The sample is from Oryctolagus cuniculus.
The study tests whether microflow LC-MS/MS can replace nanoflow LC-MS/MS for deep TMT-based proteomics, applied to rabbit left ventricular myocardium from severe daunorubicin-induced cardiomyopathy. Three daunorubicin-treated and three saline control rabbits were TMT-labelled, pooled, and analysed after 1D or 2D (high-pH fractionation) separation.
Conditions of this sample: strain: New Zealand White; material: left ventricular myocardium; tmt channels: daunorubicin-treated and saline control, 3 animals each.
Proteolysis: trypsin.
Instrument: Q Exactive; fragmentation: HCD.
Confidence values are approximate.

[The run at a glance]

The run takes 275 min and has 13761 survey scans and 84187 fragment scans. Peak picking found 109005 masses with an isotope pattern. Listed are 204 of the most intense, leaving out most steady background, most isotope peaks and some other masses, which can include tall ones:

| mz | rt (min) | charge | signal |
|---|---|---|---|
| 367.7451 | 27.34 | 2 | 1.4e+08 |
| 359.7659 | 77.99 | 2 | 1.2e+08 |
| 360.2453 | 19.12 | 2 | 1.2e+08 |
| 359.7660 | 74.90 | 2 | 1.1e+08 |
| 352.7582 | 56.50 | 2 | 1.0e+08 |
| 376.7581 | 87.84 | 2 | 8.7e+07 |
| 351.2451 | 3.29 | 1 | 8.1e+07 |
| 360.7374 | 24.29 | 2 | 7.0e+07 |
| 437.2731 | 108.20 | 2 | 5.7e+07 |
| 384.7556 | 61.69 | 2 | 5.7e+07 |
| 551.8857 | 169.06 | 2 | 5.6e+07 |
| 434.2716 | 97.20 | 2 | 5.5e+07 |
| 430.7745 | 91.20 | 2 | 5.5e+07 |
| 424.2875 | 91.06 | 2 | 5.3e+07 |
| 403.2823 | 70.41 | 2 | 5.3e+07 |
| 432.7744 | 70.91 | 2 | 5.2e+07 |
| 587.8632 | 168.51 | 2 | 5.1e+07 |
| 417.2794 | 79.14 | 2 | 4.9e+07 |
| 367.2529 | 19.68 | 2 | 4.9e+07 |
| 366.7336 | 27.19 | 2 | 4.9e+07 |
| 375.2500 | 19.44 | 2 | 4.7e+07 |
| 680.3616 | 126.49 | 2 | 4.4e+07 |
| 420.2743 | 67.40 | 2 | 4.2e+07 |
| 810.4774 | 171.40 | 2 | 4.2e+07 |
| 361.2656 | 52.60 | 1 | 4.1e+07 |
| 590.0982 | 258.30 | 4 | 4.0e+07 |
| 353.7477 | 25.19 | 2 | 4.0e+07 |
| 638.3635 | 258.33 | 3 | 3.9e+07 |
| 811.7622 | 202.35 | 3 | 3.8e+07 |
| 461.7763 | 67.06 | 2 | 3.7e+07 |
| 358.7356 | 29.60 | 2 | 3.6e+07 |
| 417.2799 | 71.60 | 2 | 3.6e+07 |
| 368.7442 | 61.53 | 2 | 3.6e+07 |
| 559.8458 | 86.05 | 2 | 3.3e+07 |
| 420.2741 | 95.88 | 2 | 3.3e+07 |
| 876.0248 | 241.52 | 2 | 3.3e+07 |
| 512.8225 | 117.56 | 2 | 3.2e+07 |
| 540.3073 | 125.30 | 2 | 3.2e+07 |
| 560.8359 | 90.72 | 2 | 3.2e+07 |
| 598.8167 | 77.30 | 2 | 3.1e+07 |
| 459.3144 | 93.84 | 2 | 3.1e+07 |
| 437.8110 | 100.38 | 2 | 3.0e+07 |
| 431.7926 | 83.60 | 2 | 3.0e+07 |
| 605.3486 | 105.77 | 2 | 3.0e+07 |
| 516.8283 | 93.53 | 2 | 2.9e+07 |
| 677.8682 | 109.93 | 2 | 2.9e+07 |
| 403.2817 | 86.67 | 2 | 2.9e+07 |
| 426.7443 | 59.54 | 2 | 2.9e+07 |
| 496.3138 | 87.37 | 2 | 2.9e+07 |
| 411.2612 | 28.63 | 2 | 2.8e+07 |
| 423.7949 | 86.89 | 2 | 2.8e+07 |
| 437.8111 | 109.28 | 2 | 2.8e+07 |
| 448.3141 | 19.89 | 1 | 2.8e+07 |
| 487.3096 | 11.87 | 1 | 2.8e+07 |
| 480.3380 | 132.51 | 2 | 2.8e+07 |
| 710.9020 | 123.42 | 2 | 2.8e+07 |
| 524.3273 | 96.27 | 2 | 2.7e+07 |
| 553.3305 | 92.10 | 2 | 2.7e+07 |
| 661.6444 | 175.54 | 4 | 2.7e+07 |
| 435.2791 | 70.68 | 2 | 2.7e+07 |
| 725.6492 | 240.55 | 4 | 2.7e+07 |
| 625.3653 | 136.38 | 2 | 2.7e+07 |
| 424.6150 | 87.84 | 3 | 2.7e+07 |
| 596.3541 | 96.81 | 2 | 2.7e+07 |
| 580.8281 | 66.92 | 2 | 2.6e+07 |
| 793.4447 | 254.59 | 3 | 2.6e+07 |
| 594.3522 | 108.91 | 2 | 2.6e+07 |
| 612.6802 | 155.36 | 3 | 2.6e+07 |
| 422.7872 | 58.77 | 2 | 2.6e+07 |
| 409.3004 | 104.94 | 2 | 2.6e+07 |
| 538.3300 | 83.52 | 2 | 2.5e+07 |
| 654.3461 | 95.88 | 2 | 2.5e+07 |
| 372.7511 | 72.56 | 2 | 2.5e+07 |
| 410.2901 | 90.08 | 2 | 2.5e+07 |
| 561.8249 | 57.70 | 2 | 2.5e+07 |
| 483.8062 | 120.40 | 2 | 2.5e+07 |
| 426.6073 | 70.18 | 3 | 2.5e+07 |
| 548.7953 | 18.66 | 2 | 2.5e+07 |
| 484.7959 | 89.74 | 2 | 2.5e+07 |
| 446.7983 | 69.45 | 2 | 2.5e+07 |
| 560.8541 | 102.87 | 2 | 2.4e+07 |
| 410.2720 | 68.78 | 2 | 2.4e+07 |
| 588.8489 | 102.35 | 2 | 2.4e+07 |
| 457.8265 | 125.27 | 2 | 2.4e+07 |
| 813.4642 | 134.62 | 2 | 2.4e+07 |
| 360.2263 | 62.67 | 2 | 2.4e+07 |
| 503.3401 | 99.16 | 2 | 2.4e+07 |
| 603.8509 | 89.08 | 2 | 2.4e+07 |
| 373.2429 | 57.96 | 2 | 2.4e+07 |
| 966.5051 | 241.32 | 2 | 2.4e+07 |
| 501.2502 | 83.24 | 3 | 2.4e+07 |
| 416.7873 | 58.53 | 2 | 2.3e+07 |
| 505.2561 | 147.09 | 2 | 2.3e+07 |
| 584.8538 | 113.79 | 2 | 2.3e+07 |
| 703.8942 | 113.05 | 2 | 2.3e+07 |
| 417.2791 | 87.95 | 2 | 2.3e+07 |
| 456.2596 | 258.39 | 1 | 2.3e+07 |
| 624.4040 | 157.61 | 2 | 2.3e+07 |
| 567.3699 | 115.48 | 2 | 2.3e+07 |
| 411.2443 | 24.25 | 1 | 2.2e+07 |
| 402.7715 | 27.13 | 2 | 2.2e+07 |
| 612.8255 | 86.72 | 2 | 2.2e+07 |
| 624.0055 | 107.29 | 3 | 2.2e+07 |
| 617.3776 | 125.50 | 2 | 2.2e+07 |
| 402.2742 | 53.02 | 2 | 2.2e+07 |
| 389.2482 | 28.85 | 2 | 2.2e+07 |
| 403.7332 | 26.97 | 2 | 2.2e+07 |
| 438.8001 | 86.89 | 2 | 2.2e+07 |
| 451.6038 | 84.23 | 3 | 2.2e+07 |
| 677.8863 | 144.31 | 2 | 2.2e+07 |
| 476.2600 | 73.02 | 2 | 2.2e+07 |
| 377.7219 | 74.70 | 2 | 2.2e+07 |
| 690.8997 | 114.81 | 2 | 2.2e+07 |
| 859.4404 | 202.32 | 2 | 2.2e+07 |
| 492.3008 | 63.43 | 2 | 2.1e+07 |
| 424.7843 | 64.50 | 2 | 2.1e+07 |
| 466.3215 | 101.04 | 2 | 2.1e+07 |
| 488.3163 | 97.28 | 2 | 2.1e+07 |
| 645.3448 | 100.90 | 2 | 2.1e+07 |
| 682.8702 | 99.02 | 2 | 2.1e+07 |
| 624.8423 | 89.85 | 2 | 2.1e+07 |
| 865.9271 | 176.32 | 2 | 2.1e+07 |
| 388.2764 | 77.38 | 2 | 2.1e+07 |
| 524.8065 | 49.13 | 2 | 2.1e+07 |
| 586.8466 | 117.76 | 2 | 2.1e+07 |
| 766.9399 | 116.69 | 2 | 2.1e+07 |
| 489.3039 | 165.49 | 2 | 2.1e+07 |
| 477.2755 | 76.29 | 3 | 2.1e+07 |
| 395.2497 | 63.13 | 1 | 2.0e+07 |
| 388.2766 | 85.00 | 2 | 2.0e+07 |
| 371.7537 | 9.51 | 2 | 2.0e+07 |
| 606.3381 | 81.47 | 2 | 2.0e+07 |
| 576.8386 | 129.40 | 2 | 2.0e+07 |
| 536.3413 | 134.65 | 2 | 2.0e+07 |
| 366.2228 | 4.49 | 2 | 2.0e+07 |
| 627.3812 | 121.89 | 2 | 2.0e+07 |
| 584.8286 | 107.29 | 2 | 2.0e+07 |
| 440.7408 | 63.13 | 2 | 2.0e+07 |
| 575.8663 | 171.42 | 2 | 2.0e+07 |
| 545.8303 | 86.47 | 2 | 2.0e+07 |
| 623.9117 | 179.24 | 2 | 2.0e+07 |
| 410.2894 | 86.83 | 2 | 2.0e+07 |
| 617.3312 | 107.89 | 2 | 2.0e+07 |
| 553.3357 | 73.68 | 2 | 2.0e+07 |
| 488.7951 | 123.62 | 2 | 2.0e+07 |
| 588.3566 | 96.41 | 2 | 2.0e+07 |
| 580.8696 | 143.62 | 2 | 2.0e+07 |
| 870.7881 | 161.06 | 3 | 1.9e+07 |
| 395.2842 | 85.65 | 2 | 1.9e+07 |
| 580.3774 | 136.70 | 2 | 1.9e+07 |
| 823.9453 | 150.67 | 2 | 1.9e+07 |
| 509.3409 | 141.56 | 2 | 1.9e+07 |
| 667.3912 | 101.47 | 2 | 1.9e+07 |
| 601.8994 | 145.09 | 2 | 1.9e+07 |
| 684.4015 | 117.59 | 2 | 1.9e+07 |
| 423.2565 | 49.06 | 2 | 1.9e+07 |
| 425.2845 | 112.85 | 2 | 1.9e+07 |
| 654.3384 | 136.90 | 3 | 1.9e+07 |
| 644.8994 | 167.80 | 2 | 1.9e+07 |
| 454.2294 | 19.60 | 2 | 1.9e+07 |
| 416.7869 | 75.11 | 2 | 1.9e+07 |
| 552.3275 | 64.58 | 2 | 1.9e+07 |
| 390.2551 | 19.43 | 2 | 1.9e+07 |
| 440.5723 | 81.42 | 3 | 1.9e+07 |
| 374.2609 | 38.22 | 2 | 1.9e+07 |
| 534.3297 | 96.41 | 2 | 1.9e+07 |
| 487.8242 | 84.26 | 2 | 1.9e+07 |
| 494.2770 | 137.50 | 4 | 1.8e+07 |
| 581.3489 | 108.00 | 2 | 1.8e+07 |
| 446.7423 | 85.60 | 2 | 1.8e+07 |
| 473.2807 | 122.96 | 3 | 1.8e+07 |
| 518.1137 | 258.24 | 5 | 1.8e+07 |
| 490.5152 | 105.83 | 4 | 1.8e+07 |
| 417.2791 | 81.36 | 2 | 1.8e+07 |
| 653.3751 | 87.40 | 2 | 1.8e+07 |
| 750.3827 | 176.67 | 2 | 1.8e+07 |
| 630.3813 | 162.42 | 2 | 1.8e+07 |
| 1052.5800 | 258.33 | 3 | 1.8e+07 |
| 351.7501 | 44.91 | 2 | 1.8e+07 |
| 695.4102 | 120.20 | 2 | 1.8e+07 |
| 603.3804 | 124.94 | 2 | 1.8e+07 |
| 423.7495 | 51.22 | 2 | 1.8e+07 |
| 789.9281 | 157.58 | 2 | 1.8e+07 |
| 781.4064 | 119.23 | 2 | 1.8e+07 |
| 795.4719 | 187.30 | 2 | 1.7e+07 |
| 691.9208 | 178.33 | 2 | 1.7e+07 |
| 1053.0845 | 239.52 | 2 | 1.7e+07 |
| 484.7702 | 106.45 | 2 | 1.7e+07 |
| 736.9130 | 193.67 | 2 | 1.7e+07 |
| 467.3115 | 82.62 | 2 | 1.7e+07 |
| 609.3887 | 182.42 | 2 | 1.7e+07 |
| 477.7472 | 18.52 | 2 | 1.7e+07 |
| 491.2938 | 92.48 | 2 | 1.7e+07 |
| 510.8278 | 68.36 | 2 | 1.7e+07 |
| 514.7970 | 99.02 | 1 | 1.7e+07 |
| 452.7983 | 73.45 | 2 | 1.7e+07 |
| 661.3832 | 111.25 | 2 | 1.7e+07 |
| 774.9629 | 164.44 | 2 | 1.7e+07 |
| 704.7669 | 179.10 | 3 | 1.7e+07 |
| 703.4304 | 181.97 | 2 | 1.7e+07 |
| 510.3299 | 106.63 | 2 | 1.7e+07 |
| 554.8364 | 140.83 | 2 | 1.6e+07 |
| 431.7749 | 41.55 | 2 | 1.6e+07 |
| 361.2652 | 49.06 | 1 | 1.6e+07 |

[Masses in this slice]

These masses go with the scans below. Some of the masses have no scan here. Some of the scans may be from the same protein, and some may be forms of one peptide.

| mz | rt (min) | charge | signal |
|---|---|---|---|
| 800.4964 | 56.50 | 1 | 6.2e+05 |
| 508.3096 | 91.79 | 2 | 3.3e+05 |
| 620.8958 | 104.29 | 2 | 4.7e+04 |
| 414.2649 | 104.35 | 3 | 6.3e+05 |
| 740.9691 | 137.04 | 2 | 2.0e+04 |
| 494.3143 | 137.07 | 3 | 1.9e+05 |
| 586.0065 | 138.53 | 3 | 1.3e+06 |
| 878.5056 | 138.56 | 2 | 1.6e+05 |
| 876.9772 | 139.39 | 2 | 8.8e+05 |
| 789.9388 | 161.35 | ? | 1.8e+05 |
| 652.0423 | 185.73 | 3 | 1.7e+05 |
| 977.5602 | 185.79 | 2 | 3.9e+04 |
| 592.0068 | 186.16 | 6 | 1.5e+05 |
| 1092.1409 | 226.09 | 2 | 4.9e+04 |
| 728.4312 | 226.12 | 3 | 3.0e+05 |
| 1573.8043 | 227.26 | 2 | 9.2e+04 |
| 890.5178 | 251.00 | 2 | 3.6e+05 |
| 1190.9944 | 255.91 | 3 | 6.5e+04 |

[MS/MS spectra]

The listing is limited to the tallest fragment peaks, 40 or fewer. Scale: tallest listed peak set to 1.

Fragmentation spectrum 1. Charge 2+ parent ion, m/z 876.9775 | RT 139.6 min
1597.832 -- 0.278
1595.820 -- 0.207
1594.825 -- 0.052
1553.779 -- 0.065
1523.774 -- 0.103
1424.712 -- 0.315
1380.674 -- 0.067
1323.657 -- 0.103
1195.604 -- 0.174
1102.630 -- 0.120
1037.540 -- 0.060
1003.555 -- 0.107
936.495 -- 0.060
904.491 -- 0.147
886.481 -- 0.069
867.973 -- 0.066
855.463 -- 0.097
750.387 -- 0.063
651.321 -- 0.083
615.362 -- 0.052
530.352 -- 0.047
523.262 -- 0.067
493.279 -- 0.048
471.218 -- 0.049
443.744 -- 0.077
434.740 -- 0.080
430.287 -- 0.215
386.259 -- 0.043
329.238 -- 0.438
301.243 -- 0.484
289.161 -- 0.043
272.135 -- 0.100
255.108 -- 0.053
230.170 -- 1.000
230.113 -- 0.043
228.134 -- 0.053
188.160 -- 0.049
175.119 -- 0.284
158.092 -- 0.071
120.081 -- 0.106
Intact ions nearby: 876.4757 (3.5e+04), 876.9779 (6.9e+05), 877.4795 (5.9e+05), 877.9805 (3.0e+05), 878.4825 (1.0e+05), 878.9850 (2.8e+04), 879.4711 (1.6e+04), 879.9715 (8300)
Proposed sequence: (+229.16)-VTQGTTSVVQSFNR (prob. 99%)
Protein: IgM light chain (A0A1Y1B9K3)
Peak identities: y1 = 175.12 | y2 = 289.16 | y4 = 523.26 | y5 = 651.32 | y6 = 750.39 | y8 = 936.50 | y9 = 1037.54 | y11 = 1195.60 | y12 = 1323.66 | y13 = 1424.71 | b1 = 329.24 | b2 = 430.29 | b4 = 615.36 | b7 = 904.49 | b8 = 1003.56 | b9 = 1102.63 | y1-NH3 = 158.09 | y2-NH3 = 272.14 | b7-H2O = 886.48 | a1 = 301.24 | a3 = 530.35 | p-H2O++ = 867.97 | int. VQ = 228.13 | int. TQ = 230.11 | F immonium = 120.08 | intact tag = 230.17

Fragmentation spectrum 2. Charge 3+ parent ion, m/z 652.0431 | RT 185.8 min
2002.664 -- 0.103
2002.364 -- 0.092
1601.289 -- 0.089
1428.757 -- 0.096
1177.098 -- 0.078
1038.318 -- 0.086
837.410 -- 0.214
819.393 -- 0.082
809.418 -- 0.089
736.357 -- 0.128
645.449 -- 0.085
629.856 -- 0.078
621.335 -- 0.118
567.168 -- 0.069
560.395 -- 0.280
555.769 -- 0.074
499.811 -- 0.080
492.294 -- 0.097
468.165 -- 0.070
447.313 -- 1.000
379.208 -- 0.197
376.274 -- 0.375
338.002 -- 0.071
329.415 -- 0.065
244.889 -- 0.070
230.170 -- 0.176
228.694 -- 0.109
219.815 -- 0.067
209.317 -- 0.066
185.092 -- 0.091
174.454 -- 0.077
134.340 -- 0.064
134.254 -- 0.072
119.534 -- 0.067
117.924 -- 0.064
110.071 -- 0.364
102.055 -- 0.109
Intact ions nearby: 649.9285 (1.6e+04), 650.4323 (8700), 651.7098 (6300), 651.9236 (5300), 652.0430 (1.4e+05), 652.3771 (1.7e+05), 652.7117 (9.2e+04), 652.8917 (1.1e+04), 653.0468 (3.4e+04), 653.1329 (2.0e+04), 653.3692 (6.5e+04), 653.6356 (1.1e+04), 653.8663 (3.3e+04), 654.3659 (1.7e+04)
Proposed sequence: LQHLEDTLTTELIAK(+229.16) (prob. 99%)
Protein: a variant or close relative of Alpha-1-antiproteinase F (P23035)
Peak identities: y1 = 376.27 | y2 = 447.31 | y3 = 560.40 | b3 = 379.21 | b4 = 492.29 | b5 = 621.34 | b6 = 736.36 | b7 = 837.41 | b7-H2O = 819.39 | a7 = 809.42 | E immonium = 102.06 | H immonium = 110.07 | intact tag = 230.17

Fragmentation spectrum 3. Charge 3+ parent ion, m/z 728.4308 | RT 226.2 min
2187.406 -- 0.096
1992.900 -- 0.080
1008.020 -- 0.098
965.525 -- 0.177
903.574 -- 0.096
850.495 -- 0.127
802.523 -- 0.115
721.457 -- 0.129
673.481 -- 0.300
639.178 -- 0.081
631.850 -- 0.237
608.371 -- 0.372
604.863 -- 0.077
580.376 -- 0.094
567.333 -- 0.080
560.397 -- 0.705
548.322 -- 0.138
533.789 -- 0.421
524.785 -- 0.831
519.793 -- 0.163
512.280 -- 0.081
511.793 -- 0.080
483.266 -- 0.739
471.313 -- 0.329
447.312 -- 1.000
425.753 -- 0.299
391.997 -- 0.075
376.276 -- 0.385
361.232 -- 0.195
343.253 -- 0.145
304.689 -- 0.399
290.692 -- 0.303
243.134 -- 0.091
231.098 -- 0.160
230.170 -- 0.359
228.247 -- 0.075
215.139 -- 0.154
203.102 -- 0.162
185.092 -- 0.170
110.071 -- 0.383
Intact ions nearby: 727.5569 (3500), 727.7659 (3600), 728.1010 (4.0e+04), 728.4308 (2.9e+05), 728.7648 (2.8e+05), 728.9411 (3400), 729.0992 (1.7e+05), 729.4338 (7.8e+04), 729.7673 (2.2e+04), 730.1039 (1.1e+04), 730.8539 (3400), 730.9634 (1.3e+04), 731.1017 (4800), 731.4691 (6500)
Compared with scan 2, the neutral mass is about 229.16 Da heavier. Recurring here: scan 2's y1, y2 and y3. Moved by the same mass: that scan's b3 to 608.37, b4 to 721.46, b5 to 850.50, b6 to 965.53.
Proposed sequence: (+229.16)-LQHLEDTLTTELIAK(+229.16) (prob. 99%)
Protein: a variant or close relative of Alpha-1-antiproteinase F (P23035)
Peak identities: y1 = 376.28 | y2 = 447.31 | y3 = 560.40 | y4 = 673.48 | y5 = 802.52 | y6 = 903.57 | b1 = 343.25 | b2 = 471.31 | b3 = 608.37 | b3++ = 304.69 | b4 = 721.46 | b4++ = 361.23 | b5 = 850.50 | b5++ = 425.75 | b6 = 965.53 | b6++ = 483.27 | b7++ = 533.79 | b7-H2O++ = 524.79 | b9-H2O++ = 631.85 | a3 = 580.38 | int. TT-H2O = 185.09 | int. TT = 203.10 | int. TL = 215.14 | int. TE = 231.10 | int. LE = 243.13 | H immonium = 110.07 | intact tag = 230.17

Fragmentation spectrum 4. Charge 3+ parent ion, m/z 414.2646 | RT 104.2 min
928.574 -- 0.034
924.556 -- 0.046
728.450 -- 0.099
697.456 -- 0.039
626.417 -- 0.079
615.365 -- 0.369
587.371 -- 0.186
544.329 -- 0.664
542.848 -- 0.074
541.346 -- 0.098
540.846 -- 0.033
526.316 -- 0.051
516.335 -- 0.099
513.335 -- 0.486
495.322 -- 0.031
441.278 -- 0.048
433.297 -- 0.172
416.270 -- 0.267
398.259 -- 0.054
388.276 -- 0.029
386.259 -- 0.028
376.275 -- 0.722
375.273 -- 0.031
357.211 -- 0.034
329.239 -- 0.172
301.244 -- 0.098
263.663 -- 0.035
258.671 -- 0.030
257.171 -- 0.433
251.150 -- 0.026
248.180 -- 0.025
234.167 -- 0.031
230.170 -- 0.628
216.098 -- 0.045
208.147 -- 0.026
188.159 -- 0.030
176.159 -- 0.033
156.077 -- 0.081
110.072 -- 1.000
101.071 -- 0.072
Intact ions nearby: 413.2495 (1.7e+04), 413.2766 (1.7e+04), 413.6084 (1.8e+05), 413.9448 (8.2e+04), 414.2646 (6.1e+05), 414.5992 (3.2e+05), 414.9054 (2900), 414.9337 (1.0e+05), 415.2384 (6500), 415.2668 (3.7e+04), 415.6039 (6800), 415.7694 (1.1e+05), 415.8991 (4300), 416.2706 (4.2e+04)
Proposed sequence: (+229.16)-VSQALHK(+229.16) (prob. 99%)
Protein: a variant or close relative of Alpha-1-antiproteinase F (P23035)
Peak identities: y1 = 376.28 | y2 = 513.34 | y2++ = 257.17 | y3 = 626.42 | y4 = 697.46 | b1 = 329.24 | b2 = 416.27 | b3 = 544.33 | b4 = 615.37 | b5 = 728.45 | y2-H2O = 495.32 | b2-H2O = 398.26 | b3-H2O = 526.32 | a1 = 301.24 | a2 = 388.28 | a3 = 516.34 | a4 = 587.37 | int. SQ = 216.10 | int. LH = 251.15 | Q immonium = 101.07 | H immonium = 110.07 | intact tag = 230.17

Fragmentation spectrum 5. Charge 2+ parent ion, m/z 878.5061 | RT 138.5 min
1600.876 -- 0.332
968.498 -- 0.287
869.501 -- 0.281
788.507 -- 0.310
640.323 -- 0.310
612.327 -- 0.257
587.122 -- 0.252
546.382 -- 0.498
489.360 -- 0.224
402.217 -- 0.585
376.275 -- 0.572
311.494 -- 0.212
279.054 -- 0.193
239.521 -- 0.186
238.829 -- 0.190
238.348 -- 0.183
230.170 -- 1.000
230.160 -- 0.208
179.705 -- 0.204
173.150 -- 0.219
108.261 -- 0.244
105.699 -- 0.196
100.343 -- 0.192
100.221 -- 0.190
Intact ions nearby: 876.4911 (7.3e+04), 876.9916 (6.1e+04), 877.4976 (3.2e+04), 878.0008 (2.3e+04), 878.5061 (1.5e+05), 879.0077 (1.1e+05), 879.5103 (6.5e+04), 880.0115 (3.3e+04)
Proposed sequence: (+229.16)-GDTHTQVLEGLK(+229.16) (prob. 99%)
Protein: Alpha-1-antiproteinase F (P23035)
Peak identities: y1 = 376.28 | y2 = 489.36 | y3 = 546.38 | y5 = 788.51 | b2 = 402.22 | b4 = 640.32 | b7 = 968.50 | a4 = 612.33 | p-H2O++ = 869.50 | intact tag = 230.17

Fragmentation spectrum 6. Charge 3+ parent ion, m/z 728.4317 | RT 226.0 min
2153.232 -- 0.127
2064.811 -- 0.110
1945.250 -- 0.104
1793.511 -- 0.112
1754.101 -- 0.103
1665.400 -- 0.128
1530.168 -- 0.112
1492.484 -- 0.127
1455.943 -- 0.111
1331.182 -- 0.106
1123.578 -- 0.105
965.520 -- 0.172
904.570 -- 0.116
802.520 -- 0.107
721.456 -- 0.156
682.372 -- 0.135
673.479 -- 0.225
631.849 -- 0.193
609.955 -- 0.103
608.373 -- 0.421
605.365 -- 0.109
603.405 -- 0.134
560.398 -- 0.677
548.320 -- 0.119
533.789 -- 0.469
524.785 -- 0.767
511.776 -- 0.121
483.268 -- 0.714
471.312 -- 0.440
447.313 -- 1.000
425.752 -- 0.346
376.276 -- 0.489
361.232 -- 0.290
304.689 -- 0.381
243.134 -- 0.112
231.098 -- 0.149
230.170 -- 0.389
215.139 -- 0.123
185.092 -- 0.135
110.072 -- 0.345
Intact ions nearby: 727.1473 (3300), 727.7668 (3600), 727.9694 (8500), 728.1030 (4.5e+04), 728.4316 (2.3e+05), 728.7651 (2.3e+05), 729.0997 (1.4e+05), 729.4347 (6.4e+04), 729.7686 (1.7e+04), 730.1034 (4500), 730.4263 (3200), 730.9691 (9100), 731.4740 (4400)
The same precursor as scan 3 and at about the same time. The peaks in common include scan 3's b6, b6++, b7++, y1, y2, y3, y4 and y5.
Proposed sequence: (+229.16)-LQHLEDTLTTELIAK(+229.16) (prob. 99%)
Protein: a variant or close relative of Alpha-1-antiproteinase F (P23035)
Peak identities: y1 = 376.28 | y2 = 447.31 | y3 = 560.40 | y4 = 673.48 | y5 = 802.52 | b2 = 471.31 | b3 = 608.37 | b3++ = 304.69 | b4 = 721.46 | b4++ = 361.23 | b5++ = 425.75 | b6 = 965.52 | b6++ = 483.27 | b7++ = 533.79 | b7-H2O++ = 524.79 | b9-H2O++ = 631.85 | b10-H2O++ = 682.37 | int. TL = 215.14 | int. TE = 231.10 | int. LE = 243.13 | H immonium = 110.07 | intact tag = 230.17

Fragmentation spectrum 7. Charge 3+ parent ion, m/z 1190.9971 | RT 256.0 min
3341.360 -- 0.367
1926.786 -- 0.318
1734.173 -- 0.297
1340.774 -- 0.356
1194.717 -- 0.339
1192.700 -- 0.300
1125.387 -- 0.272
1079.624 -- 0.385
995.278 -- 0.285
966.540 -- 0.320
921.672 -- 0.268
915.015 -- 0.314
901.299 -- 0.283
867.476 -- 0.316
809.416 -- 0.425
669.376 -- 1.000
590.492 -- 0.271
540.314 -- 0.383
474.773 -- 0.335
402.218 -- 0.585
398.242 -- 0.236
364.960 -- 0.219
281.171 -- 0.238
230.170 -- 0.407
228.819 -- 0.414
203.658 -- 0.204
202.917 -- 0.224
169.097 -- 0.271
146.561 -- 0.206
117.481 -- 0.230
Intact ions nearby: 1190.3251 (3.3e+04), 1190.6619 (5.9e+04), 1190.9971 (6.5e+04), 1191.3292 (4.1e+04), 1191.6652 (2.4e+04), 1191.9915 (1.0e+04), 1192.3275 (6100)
Proposed sequence: (+229.16)-GDPVAPTVLIFPPAADQVATGTVTIVC(+45.99)VANK(+229.16) with an M+2 precursor (prob. 60%); something unlisted (prob. 40%)
Protein: IgM light chain (A0A1Y1B9K3), if the peptide is right
Peak identities: y5 = 809.42 | b2 = 402.22 | b5 = 669.38 | b7 = 867.48 | b8 = 966.54 | b9 = 1079.62 | b10 = 1192.70 | intact tag = 230.17

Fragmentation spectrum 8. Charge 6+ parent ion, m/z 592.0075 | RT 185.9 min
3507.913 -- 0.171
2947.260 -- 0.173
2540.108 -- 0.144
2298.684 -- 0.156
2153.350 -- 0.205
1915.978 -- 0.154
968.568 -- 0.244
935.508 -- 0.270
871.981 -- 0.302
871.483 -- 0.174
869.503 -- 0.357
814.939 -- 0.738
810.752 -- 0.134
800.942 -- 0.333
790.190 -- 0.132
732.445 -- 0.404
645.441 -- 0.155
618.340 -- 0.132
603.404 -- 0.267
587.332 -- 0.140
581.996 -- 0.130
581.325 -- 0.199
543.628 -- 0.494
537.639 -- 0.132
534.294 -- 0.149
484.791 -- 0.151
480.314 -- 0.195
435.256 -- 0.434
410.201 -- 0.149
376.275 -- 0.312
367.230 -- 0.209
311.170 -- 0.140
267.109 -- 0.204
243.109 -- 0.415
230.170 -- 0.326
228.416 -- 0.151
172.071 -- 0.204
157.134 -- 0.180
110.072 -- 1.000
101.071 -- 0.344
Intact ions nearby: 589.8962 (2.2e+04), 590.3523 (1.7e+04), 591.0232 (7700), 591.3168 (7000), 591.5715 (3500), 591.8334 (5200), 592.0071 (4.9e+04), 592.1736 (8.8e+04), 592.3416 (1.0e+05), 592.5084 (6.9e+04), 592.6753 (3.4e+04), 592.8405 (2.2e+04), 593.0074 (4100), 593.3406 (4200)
Proposed sequence: (+229.16)-HLLHTVNRPDSELQLAAGNALVVHENLK(+229.16) (prob. 90%)
Protein: a variant or close relative of Alpha-1-antiproteinase F (P23035)
Peak identities: y1 = 376.28 | y3 = 603.40 | y4 = 732.45 | y5 = 869.50 | y5++ = 435.26 | y6 = 968.57 | y6++ = 484.79 | b1 = 367.23 | b2 = 480.31 | b12++ = 814.94 | b12+++ = 543.63 | b13++ = 871.48 | b13+++ = 581.33 | b14++ = 935.51 | int. GN = 172.07 | int. AGN = 243.11 | int. HE = 267.11 | Q immonium = 101.07 | H immonium = 110.07 | intact tag = 230.17 | b13++ isotope = 871.98

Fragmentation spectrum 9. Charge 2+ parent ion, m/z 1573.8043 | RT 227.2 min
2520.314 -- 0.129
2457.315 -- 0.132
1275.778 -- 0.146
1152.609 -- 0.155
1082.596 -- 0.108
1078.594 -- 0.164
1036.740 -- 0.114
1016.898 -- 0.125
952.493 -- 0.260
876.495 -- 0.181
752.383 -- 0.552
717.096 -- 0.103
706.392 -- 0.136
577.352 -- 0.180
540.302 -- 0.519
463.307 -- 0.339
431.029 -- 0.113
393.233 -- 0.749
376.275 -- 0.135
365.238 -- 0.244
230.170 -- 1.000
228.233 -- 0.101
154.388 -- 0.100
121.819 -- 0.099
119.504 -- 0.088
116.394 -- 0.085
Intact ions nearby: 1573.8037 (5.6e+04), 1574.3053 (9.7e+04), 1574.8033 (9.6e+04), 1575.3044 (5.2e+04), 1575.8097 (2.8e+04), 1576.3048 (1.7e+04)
Proposed sequence: (+229.16)-YFPDVTVTWEVDGTTQTTGIENSK(+229.16) (prob. 90%)
Protein: IgM light chain (A0A1Y1B9K3)
Peak identities: y1 = 376.28 | y2 = 463.31 | y3 = 577.35 | y4 = 706.39 | y6 = 876.50 | y8 = 1078.59 | b1 = 393.23 | b2 = 540.30 | b4 = 752.38 | b6 = 952.49 | b8 = 1152.61 | a1 = 365.24 | intact tag = 230.17

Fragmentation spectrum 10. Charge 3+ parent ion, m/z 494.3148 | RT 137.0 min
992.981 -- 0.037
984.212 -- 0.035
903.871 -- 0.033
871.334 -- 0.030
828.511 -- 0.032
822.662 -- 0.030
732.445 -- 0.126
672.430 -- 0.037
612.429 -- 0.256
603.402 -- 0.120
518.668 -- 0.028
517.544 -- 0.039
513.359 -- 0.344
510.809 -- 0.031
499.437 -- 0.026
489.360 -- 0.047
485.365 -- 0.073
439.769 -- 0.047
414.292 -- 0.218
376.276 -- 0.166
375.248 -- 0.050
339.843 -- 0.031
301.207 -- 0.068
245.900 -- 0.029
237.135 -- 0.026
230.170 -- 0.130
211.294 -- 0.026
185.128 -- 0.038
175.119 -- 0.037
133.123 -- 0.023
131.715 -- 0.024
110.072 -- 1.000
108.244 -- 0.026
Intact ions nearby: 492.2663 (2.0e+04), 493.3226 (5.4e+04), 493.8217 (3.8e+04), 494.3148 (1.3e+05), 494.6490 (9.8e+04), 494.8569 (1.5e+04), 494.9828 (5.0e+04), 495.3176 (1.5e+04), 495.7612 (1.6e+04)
Compared with scan 8, the neutral mass is about 2066.08 Da lighter. Shared peaks include that scan's y1, y3 and y4.
Proposed sequence: (+229.16)-ALVVHENLK(+229.16) (prob. 99%)
Protein: Alpha-1-antiproteinase F (P23035)
Peak identities: y1 = 376.28 | y2 = 489.36 | y3 = 603.40 | y4 = 732.45 | b1 = 301.21 | b2 = 414.29 | b3 = 513.36 | b4 = 612.43 | b5++ = 375.25 | b6++ = 439.77 | a3 = 485.37 | int. VH = 237.14 | H immonium = 110.07 | intact tag = 230.17

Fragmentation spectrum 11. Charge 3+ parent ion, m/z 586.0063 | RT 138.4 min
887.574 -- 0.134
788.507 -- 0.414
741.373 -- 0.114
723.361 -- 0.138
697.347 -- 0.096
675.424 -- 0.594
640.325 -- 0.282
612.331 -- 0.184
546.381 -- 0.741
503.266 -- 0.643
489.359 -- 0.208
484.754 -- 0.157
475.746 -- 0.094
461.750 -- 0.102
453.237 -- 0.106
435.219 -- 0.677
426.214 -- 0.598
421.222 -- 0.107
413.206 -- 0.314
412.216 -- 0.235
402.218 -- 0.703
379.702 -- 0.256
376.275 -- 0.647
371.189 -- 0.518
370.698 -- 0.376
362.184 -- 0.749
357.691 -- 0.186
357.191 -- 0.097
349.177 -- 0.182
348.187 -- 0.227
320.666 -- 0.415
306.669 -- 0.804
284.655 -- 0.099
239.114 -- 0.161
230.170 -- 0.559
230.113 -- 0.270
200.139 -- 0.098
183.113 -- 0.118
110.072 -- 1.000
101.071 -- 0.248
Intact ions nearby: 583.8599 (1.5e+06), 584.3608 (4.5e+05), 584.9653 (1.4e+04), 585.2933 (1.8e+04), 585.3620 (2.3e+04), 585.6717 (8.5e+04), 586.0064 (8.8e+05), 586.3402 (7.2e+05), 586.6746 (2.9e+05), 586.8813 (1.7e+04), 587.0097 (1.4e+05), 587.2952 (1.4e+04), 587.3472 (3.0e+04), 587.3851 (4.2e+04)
Same neutral mass as scan 5, in a different charge state and at about the same time. The peaks in common include scan 5's b2, b4, y1, y2, y3 and y5.
Proposed sequence: (+229.16)-GDTHTQVLEGLK(+229.16) (prob. 99%)
Protein: Alpha-1-antiproteinase F (P23035)
Peak identities: y1 = 376.28 | y2 = 489.36 | y3 = 546.38 | y4 = 675.42 | y5 = 788.51 | y6 = 887.57 | b2 = 402.22 | b3 = 503.27 | b4 = 640.33 | b4++ = 320.67 | b5 = 741.37 | b5++ = 371.19 | b6++ = 435.22 | b7++ = 484.75 | b5-H2O = 723.36 | b5-H2O++ = 362.18 | b6-H2O++ = 426.21 | b7-H2O++ = 475.75 | a4 = 612.33 | int. TQ = 230.11 | int. TH = 239.11 | Q immonium = 101.07 | H immonium = 110.07 | intact tag = 230.17

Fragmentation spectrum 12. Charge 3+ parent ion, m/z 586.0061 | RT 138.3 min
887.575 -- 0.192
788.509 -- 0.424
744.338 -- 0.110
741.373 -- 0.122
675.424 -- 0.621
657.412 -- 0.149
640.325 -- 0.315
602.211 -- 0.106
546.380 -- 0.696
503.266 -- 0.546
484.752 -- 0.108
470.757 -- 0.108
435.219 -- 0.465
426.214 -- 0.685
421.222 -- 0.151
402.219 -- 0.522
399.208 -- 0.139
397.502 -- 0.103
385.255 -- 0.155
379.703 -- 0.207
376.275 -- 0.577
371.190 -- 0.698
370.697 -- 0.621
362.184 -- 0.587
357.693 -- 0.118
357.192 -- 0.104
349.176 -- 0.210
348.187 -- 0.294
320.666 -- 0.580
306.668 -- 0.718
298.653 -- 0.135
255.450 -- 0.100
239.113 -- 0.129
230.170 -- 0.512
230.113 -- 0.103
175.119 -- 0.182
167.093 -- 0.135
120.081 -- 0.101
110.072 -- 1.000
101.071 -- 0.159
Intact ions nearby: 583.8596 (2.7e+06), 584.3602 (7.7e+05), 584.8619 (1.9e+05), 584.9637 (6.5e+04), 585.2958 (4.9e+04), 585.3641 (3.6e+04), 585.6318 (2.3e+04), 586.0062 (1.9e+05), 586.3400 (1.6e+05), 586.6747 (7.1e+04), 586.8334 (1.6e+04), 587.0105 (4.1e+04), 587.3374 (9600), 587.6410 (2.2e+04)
The same precursor as scan 11 and at about the same time. Shared peaks include scan 11's b5++, b6++, b7++, y1, y3, y4, y5 and y6.
Proposed sequence: (+229.16)-GDTHTQVLEGLK(+229.16) (prob. 99%)
Protein: Alpha-1-antiproteinase F (P23035)
Peak identities: y1 = 376.28 | y3 = 546.38 | y4 = 675.42 | y5 = 788.51 | y6 = 887.58 | b2 = 402.22 | b3 = 503.27 | b4 = 640.33 | b4++ = 320.67 | b5 = 741.37 | b5++ = 371.19 | b6++ = 435.22 | b7++ = 484.75 | y4-H2O = 657.41 | b5-H2O++ = 362.18 | b6-H2O++ = 426.21 | int. TQ = 230.11 | int. TH = 239.11 | Q immonium = 101.07 | H immonium = 110.07 | intact tag = 230.17

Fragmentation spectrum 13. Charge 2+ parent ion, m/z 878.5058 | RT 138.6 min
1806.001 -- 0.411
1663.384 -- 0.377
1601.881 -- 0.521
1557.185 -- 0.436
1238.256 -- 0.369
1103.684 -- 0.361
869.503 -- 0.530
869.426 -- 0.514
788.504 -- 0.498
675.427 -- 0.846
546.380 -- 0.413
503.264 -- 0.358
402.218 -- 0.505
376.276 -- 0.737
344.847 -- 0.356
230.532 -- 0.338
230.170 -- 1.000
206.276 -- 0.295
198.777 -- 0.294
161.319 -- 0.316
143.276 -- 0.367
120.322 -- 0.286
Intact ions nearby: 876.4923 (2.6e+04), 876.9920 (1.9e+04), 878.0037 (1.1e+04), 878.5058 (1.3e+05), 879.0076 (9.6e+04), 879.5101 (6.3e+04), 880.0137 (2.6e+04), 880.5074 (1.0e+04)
The same neutral mass as scan 11, in a different charge state and at about the same time. Shared peaks include scan 11's b2, b3, y1, y3, y4 and y5.
Proposed sequence: (+229.16)-GDTHTQVLEGLK(+229.16) (prob. 99%)
Protein: Alpha-1-antiproteinase F (P23035)
Peak identities: y1 = 376.28 | y3 = 546.38 | y4 = 675.43 | y5 = 788.50 | b2 = 402.22 | b3 = 503.26 | b6 = 869.43 | p-H2O++ = 869.50 | intact tag = 230.17

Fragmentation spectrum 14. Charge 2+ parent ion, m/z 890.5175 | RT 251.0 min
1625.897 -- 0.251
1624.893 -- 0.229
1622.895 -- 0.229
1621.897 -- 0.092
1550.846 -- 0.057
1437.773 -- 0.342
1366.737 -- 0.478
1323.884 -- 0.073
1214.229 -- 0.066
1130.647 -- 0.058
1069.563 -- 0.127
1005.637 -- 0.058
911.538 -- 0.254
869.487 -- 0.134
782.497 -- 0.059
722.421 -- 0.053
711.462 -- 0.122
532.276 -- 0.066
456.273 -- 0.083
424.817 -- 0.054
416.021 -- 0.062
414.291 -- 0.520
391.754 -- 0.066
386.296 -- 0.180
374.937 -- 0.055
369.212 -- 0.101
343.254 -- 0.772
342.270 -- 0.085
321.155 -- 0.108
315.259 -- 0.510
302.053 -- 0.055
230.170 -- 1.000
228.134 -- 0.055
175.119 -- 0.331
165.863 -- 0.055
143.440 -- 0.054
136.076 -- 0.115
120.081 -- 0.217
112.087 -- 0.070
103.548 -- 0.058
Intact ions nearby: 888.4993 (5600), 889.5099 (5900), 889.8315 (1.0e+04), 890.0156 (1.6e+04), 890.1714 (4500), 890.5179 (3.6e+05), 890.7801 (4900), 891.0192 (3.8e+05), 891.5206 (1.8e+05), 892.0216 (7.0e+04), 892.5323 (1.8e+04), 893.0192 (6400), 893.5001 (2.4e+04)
Proposed sequence: (+229.16)-IAPSLAEFALSLYR (prob. 99%)
Protein: Alpha-1-antiproteinase F (P23035)
Peak identities: y1 = 175.12 | y6 = 722.42 | y7 = 869.49 | y9 = 1069.56 | y12 = 1366.74 | y13 = 1437.77 | b1 = 343.25 | b2 = 414.29 | b5 = 711.46 | b6 = 782.50 | b7 = 911.54 | y2-NH3 = 321.16 | a1 = 315.26 | a2 = 386.30 | int. APSL = 369.21 | R-NH3 immonium = 112.09 | F immonium = 120.08 | Y immonium = 136.08 | intact tag = 230.17

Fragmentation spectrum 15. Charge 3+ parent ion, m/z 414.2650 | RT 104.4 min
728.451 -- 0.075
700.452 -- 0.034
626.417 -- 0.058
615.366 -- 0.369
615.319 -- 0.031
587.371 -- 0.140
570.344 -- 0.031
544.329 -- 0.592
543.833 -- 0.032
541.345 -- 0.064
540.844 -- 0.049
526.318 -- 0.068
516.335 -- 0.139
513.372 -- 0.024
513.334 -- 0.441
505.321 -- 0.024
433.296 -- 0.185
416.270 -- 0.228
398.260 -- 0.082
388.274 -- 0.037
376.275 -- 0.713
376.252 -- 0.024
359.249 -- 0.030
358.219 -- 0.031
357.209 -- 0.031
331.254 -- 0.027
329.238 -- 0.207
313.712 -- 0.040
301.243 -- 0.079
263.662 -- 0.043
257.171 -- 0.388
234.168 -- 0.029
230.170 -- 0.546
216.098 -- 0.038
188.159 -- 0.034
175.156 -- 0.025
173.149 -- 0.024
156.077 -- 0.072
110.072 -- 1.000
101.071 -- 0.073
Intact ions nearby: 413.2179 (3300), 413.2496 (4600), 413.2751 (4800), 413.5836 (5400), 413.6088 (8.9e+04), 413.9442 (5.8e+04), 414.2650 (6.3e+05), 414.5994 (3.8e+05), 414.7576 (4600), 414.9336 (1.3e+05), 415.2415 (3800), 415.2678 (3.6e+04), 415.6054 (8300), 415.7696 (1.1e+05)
Same precursor as scan 4 and at about the same time. The peaks in common include scan 4's b2, b3, b4, b5, y1, y2, y2++ and y3.
Proposed sequence: (+229.16)-VSQALHK(+229.16) (prob. 99%)
Protein: a variant or close relative of Alpha-1-antiproteinase F (P23035)
Peak identities: y1 = 376.28 | y2 = 513.33 | y2++ = 257.17 | y3 = 626.42 | y3++ = 313.71 | b1 = 329.24 | b2 = 416.27 | b3 = 544.33 | b4 = 615.37 | b5 = 728.45 | y1-NH3 = 359.25 | b2-H2O = 398.26 | b3-H2O = 526.32 | a1 = 301.24 | a2 = 388.27 | a3 = 516.34 | a4 = 587.37 | a5 = 700.45 | int. SQ = 216.10 | Q immonium = 101.07 | H immonium = 110.07 | intact tag = 230.17

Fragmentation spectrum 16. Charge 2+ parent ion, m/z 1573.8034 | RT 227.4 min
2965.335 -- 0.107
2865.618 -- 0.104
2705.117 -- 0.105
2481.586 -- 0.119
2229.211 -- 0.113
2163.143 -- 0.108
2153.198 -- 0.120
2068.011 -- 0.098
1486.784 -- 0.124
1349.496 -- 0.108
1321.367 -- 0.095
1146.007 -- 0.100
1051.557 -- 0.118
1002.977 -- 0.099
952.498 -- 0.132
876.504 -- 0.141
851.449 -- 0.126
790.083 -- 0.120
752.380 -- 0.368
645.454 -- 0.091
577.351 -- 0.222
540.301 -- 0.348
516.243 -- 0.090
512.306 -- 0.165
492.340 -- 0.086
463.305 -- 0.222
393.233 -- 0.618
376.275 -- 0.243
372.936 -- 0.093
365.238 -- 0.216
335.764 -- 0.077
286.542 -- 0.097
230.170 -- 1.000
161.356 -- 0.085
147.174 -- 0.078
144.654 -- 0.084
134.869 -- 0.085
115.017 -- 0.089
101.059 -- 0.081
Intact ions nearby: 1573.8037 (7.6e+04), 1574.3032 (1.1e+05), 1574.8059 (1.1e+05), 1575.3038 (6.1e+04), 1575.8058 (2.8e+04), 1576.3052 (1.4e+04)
The same precursor as scan 9 and at about the same time. The peaks in common include that scan's b1, b2, b4, b6, y1, y2, y3 and y6.
Proposed sequence: (+229.16)-YFPDVTVTWEVDGTTQTTGIENSK(+229.16) (prob. 90%)
Protein: IgM light chain (A0A1Y1B9K3)
Peak identities: y1 = 376.28 | y2 = 463.31 | y3 = 577.35 | y6 = 876.50 | b1 = 393.23 | b2 = 540.30 | b4 = 752.38 | b5 = 851.45 | b6 = 952.50 | b7 = 1051.56 | a1 = 365.24 | a2 = 512.31 | int. VTWE = 516.24 | intact tag = 230.17

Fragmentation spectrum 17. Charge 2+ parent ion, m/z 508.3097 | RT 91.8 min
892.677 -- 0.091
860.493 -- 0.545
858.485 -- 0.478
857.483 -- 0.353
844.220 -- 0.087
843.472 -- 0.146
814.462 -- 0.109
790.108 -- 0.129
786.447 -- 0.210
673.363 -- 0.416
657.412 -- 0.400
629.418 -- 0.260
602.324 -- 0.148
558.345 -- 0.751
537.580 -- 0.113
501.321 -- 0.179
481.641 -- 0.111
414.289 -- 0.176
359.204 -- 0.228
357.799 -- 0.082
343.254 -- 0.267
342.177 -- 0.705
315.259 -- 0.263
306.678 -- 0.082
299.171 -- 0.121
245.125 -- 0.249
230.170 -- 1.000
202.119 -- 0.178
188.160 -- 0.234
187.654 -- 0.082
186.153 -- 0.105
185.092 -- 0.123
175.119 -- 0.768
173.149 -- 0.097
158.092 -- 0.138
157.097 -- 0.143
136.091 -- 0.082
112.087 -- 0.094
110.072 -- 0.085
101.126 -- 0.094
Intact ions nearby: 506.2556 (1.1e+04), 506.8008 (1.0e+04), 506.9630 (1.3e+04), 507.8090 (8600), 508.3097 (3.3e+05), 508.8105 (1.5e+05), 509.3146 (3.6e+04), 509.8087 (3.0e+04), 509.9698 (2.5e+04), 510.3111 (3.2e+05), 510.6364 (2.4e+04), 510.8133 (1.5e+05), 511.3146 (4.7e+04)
Proposed sequence: (+229.16)-LASGVPSR (prob. 99%)
Protein: IgM light chain (A0A1Y1B9K3)
Peak identities: y1 = 175.12 | y3 = 359.20 | y6 = 602.32 | y7 = 673.36 | b1 = 343.25 | b2 = 414.29 | b3 = 501.32 | b4 = 558.35 | b5 = 657.41 | y1-NH3 = 158.09 | y2-NH3 = 245.13 | y3-NH3 = 342.18 | a1 = 315.26 | a5 = 629.42 | int. GV = 157.10 | int. PS = 185.09 | R-NH3 immonium = 112.09 | intact tag = 230.17

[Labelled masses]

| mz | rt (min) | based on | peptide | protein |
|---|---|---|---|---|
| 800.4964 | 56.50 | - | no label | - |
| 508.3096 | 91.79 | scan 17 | (+229.16)-LASGVPSR | IgM light chain (A0A1Y1B9K3) |
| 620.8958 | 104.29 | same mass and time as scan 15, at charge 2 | (+229.16)-VSQALHK(+229.16) | a variant or close relative of Alpha-1-antiproteinase F (P23035) |
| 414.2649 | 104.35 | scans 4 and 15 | (+229.16)-VSQALHK(+229.16) | a variant or close relative of Alpha-1-antiproteinase F (P23035) |
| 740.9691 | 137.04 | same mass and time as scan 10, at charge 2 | (+229.16)-ALVVHENLK(+229.16) | Alpha-1-antiproteinase F (P23035) |
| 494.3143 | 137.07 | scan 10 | (+229.16)-ALVVHENLK(+229.16) | Alpha-1-antiproteinase F (P23035) |
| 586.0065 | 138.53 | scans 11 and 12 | (+229.16)-GDTHTQVLEGLK(+229.16) | Alpha-1-antiproteinase F (P23035) |
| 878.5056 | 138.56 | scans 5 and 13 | (+229.16)-GDTHTQVLEGLK(+229.16) | Alpha-1-antiproteinase F (P23035) |
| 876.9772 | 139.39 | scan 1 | (+229.16)-VTQGTTSVVQSFNR | IgM light chain (A0A1Y1B9K3) |
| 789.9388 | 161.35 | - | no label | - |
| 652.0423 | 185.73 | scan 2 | LQHLEDTLTTELIAK(+229.16) | a variant or close relative of Alpha-1-antiproteinase F (P23035) |
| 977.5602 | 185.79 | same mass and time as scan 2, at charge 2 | LQHLEDTLTTELIAK(+229.16) | a variant or close relative of Alpha-1-antiproteinase F (P23035) |
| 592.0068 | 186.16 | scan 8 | (+229.16)-HLLHTVNRPDSELQLAAGNALVVHENLK(+229.16) | a variant or close relative of Alpha-1-antiproteinase F (P23035) |
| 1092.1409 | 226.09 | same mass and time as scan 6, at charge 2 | (+229.16)-LQHLEDTLTTELIAK(+229.16) | a variant or close relative of Alpha-1-antiproteinase F (P23035) |
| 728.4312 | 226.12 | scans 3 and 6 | (+229.16)-LQHLEDTLTTELIAK(+229.16) | a variant or close relative of Alpha-1-antiproteinase F (P23035) |
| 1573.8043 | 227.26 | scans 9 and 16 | (+229.16)-YFPDVTVTWEVDGTTQTTGIENSK(+229.16) | IgM light chain (A0A1Y1B9K3) |
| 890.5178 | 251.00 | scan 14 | (+229.16)-IAPSLAEFALSLYR | Alpha-1-antiproteinase F (P23035) |
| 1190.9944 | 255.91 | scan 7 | (+229.16)-GDPVAPTVLIFPPAADQVATGTVTIVC(+45.99)VANK(+229.16) with an M+2 precursor (uncertain) | IgM light chain (A0A1Y1B9K3), if the peptide is right |

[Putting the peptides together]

- Scans 1, 9, 16 and 17: 3 peptides of IgM light chain (A0A1Y1B9K3). These scans cover residues 56-63, 144-167 and 200-213 of its 216 residues. Scan 7 may belong here too.
- Scans 2, 3, 4, 5, 6, 8, 10, 11, 12, 13, 14 and 15: 6 peptides of Alpha-1-antiproteinase F (P23035) or of its close relatives.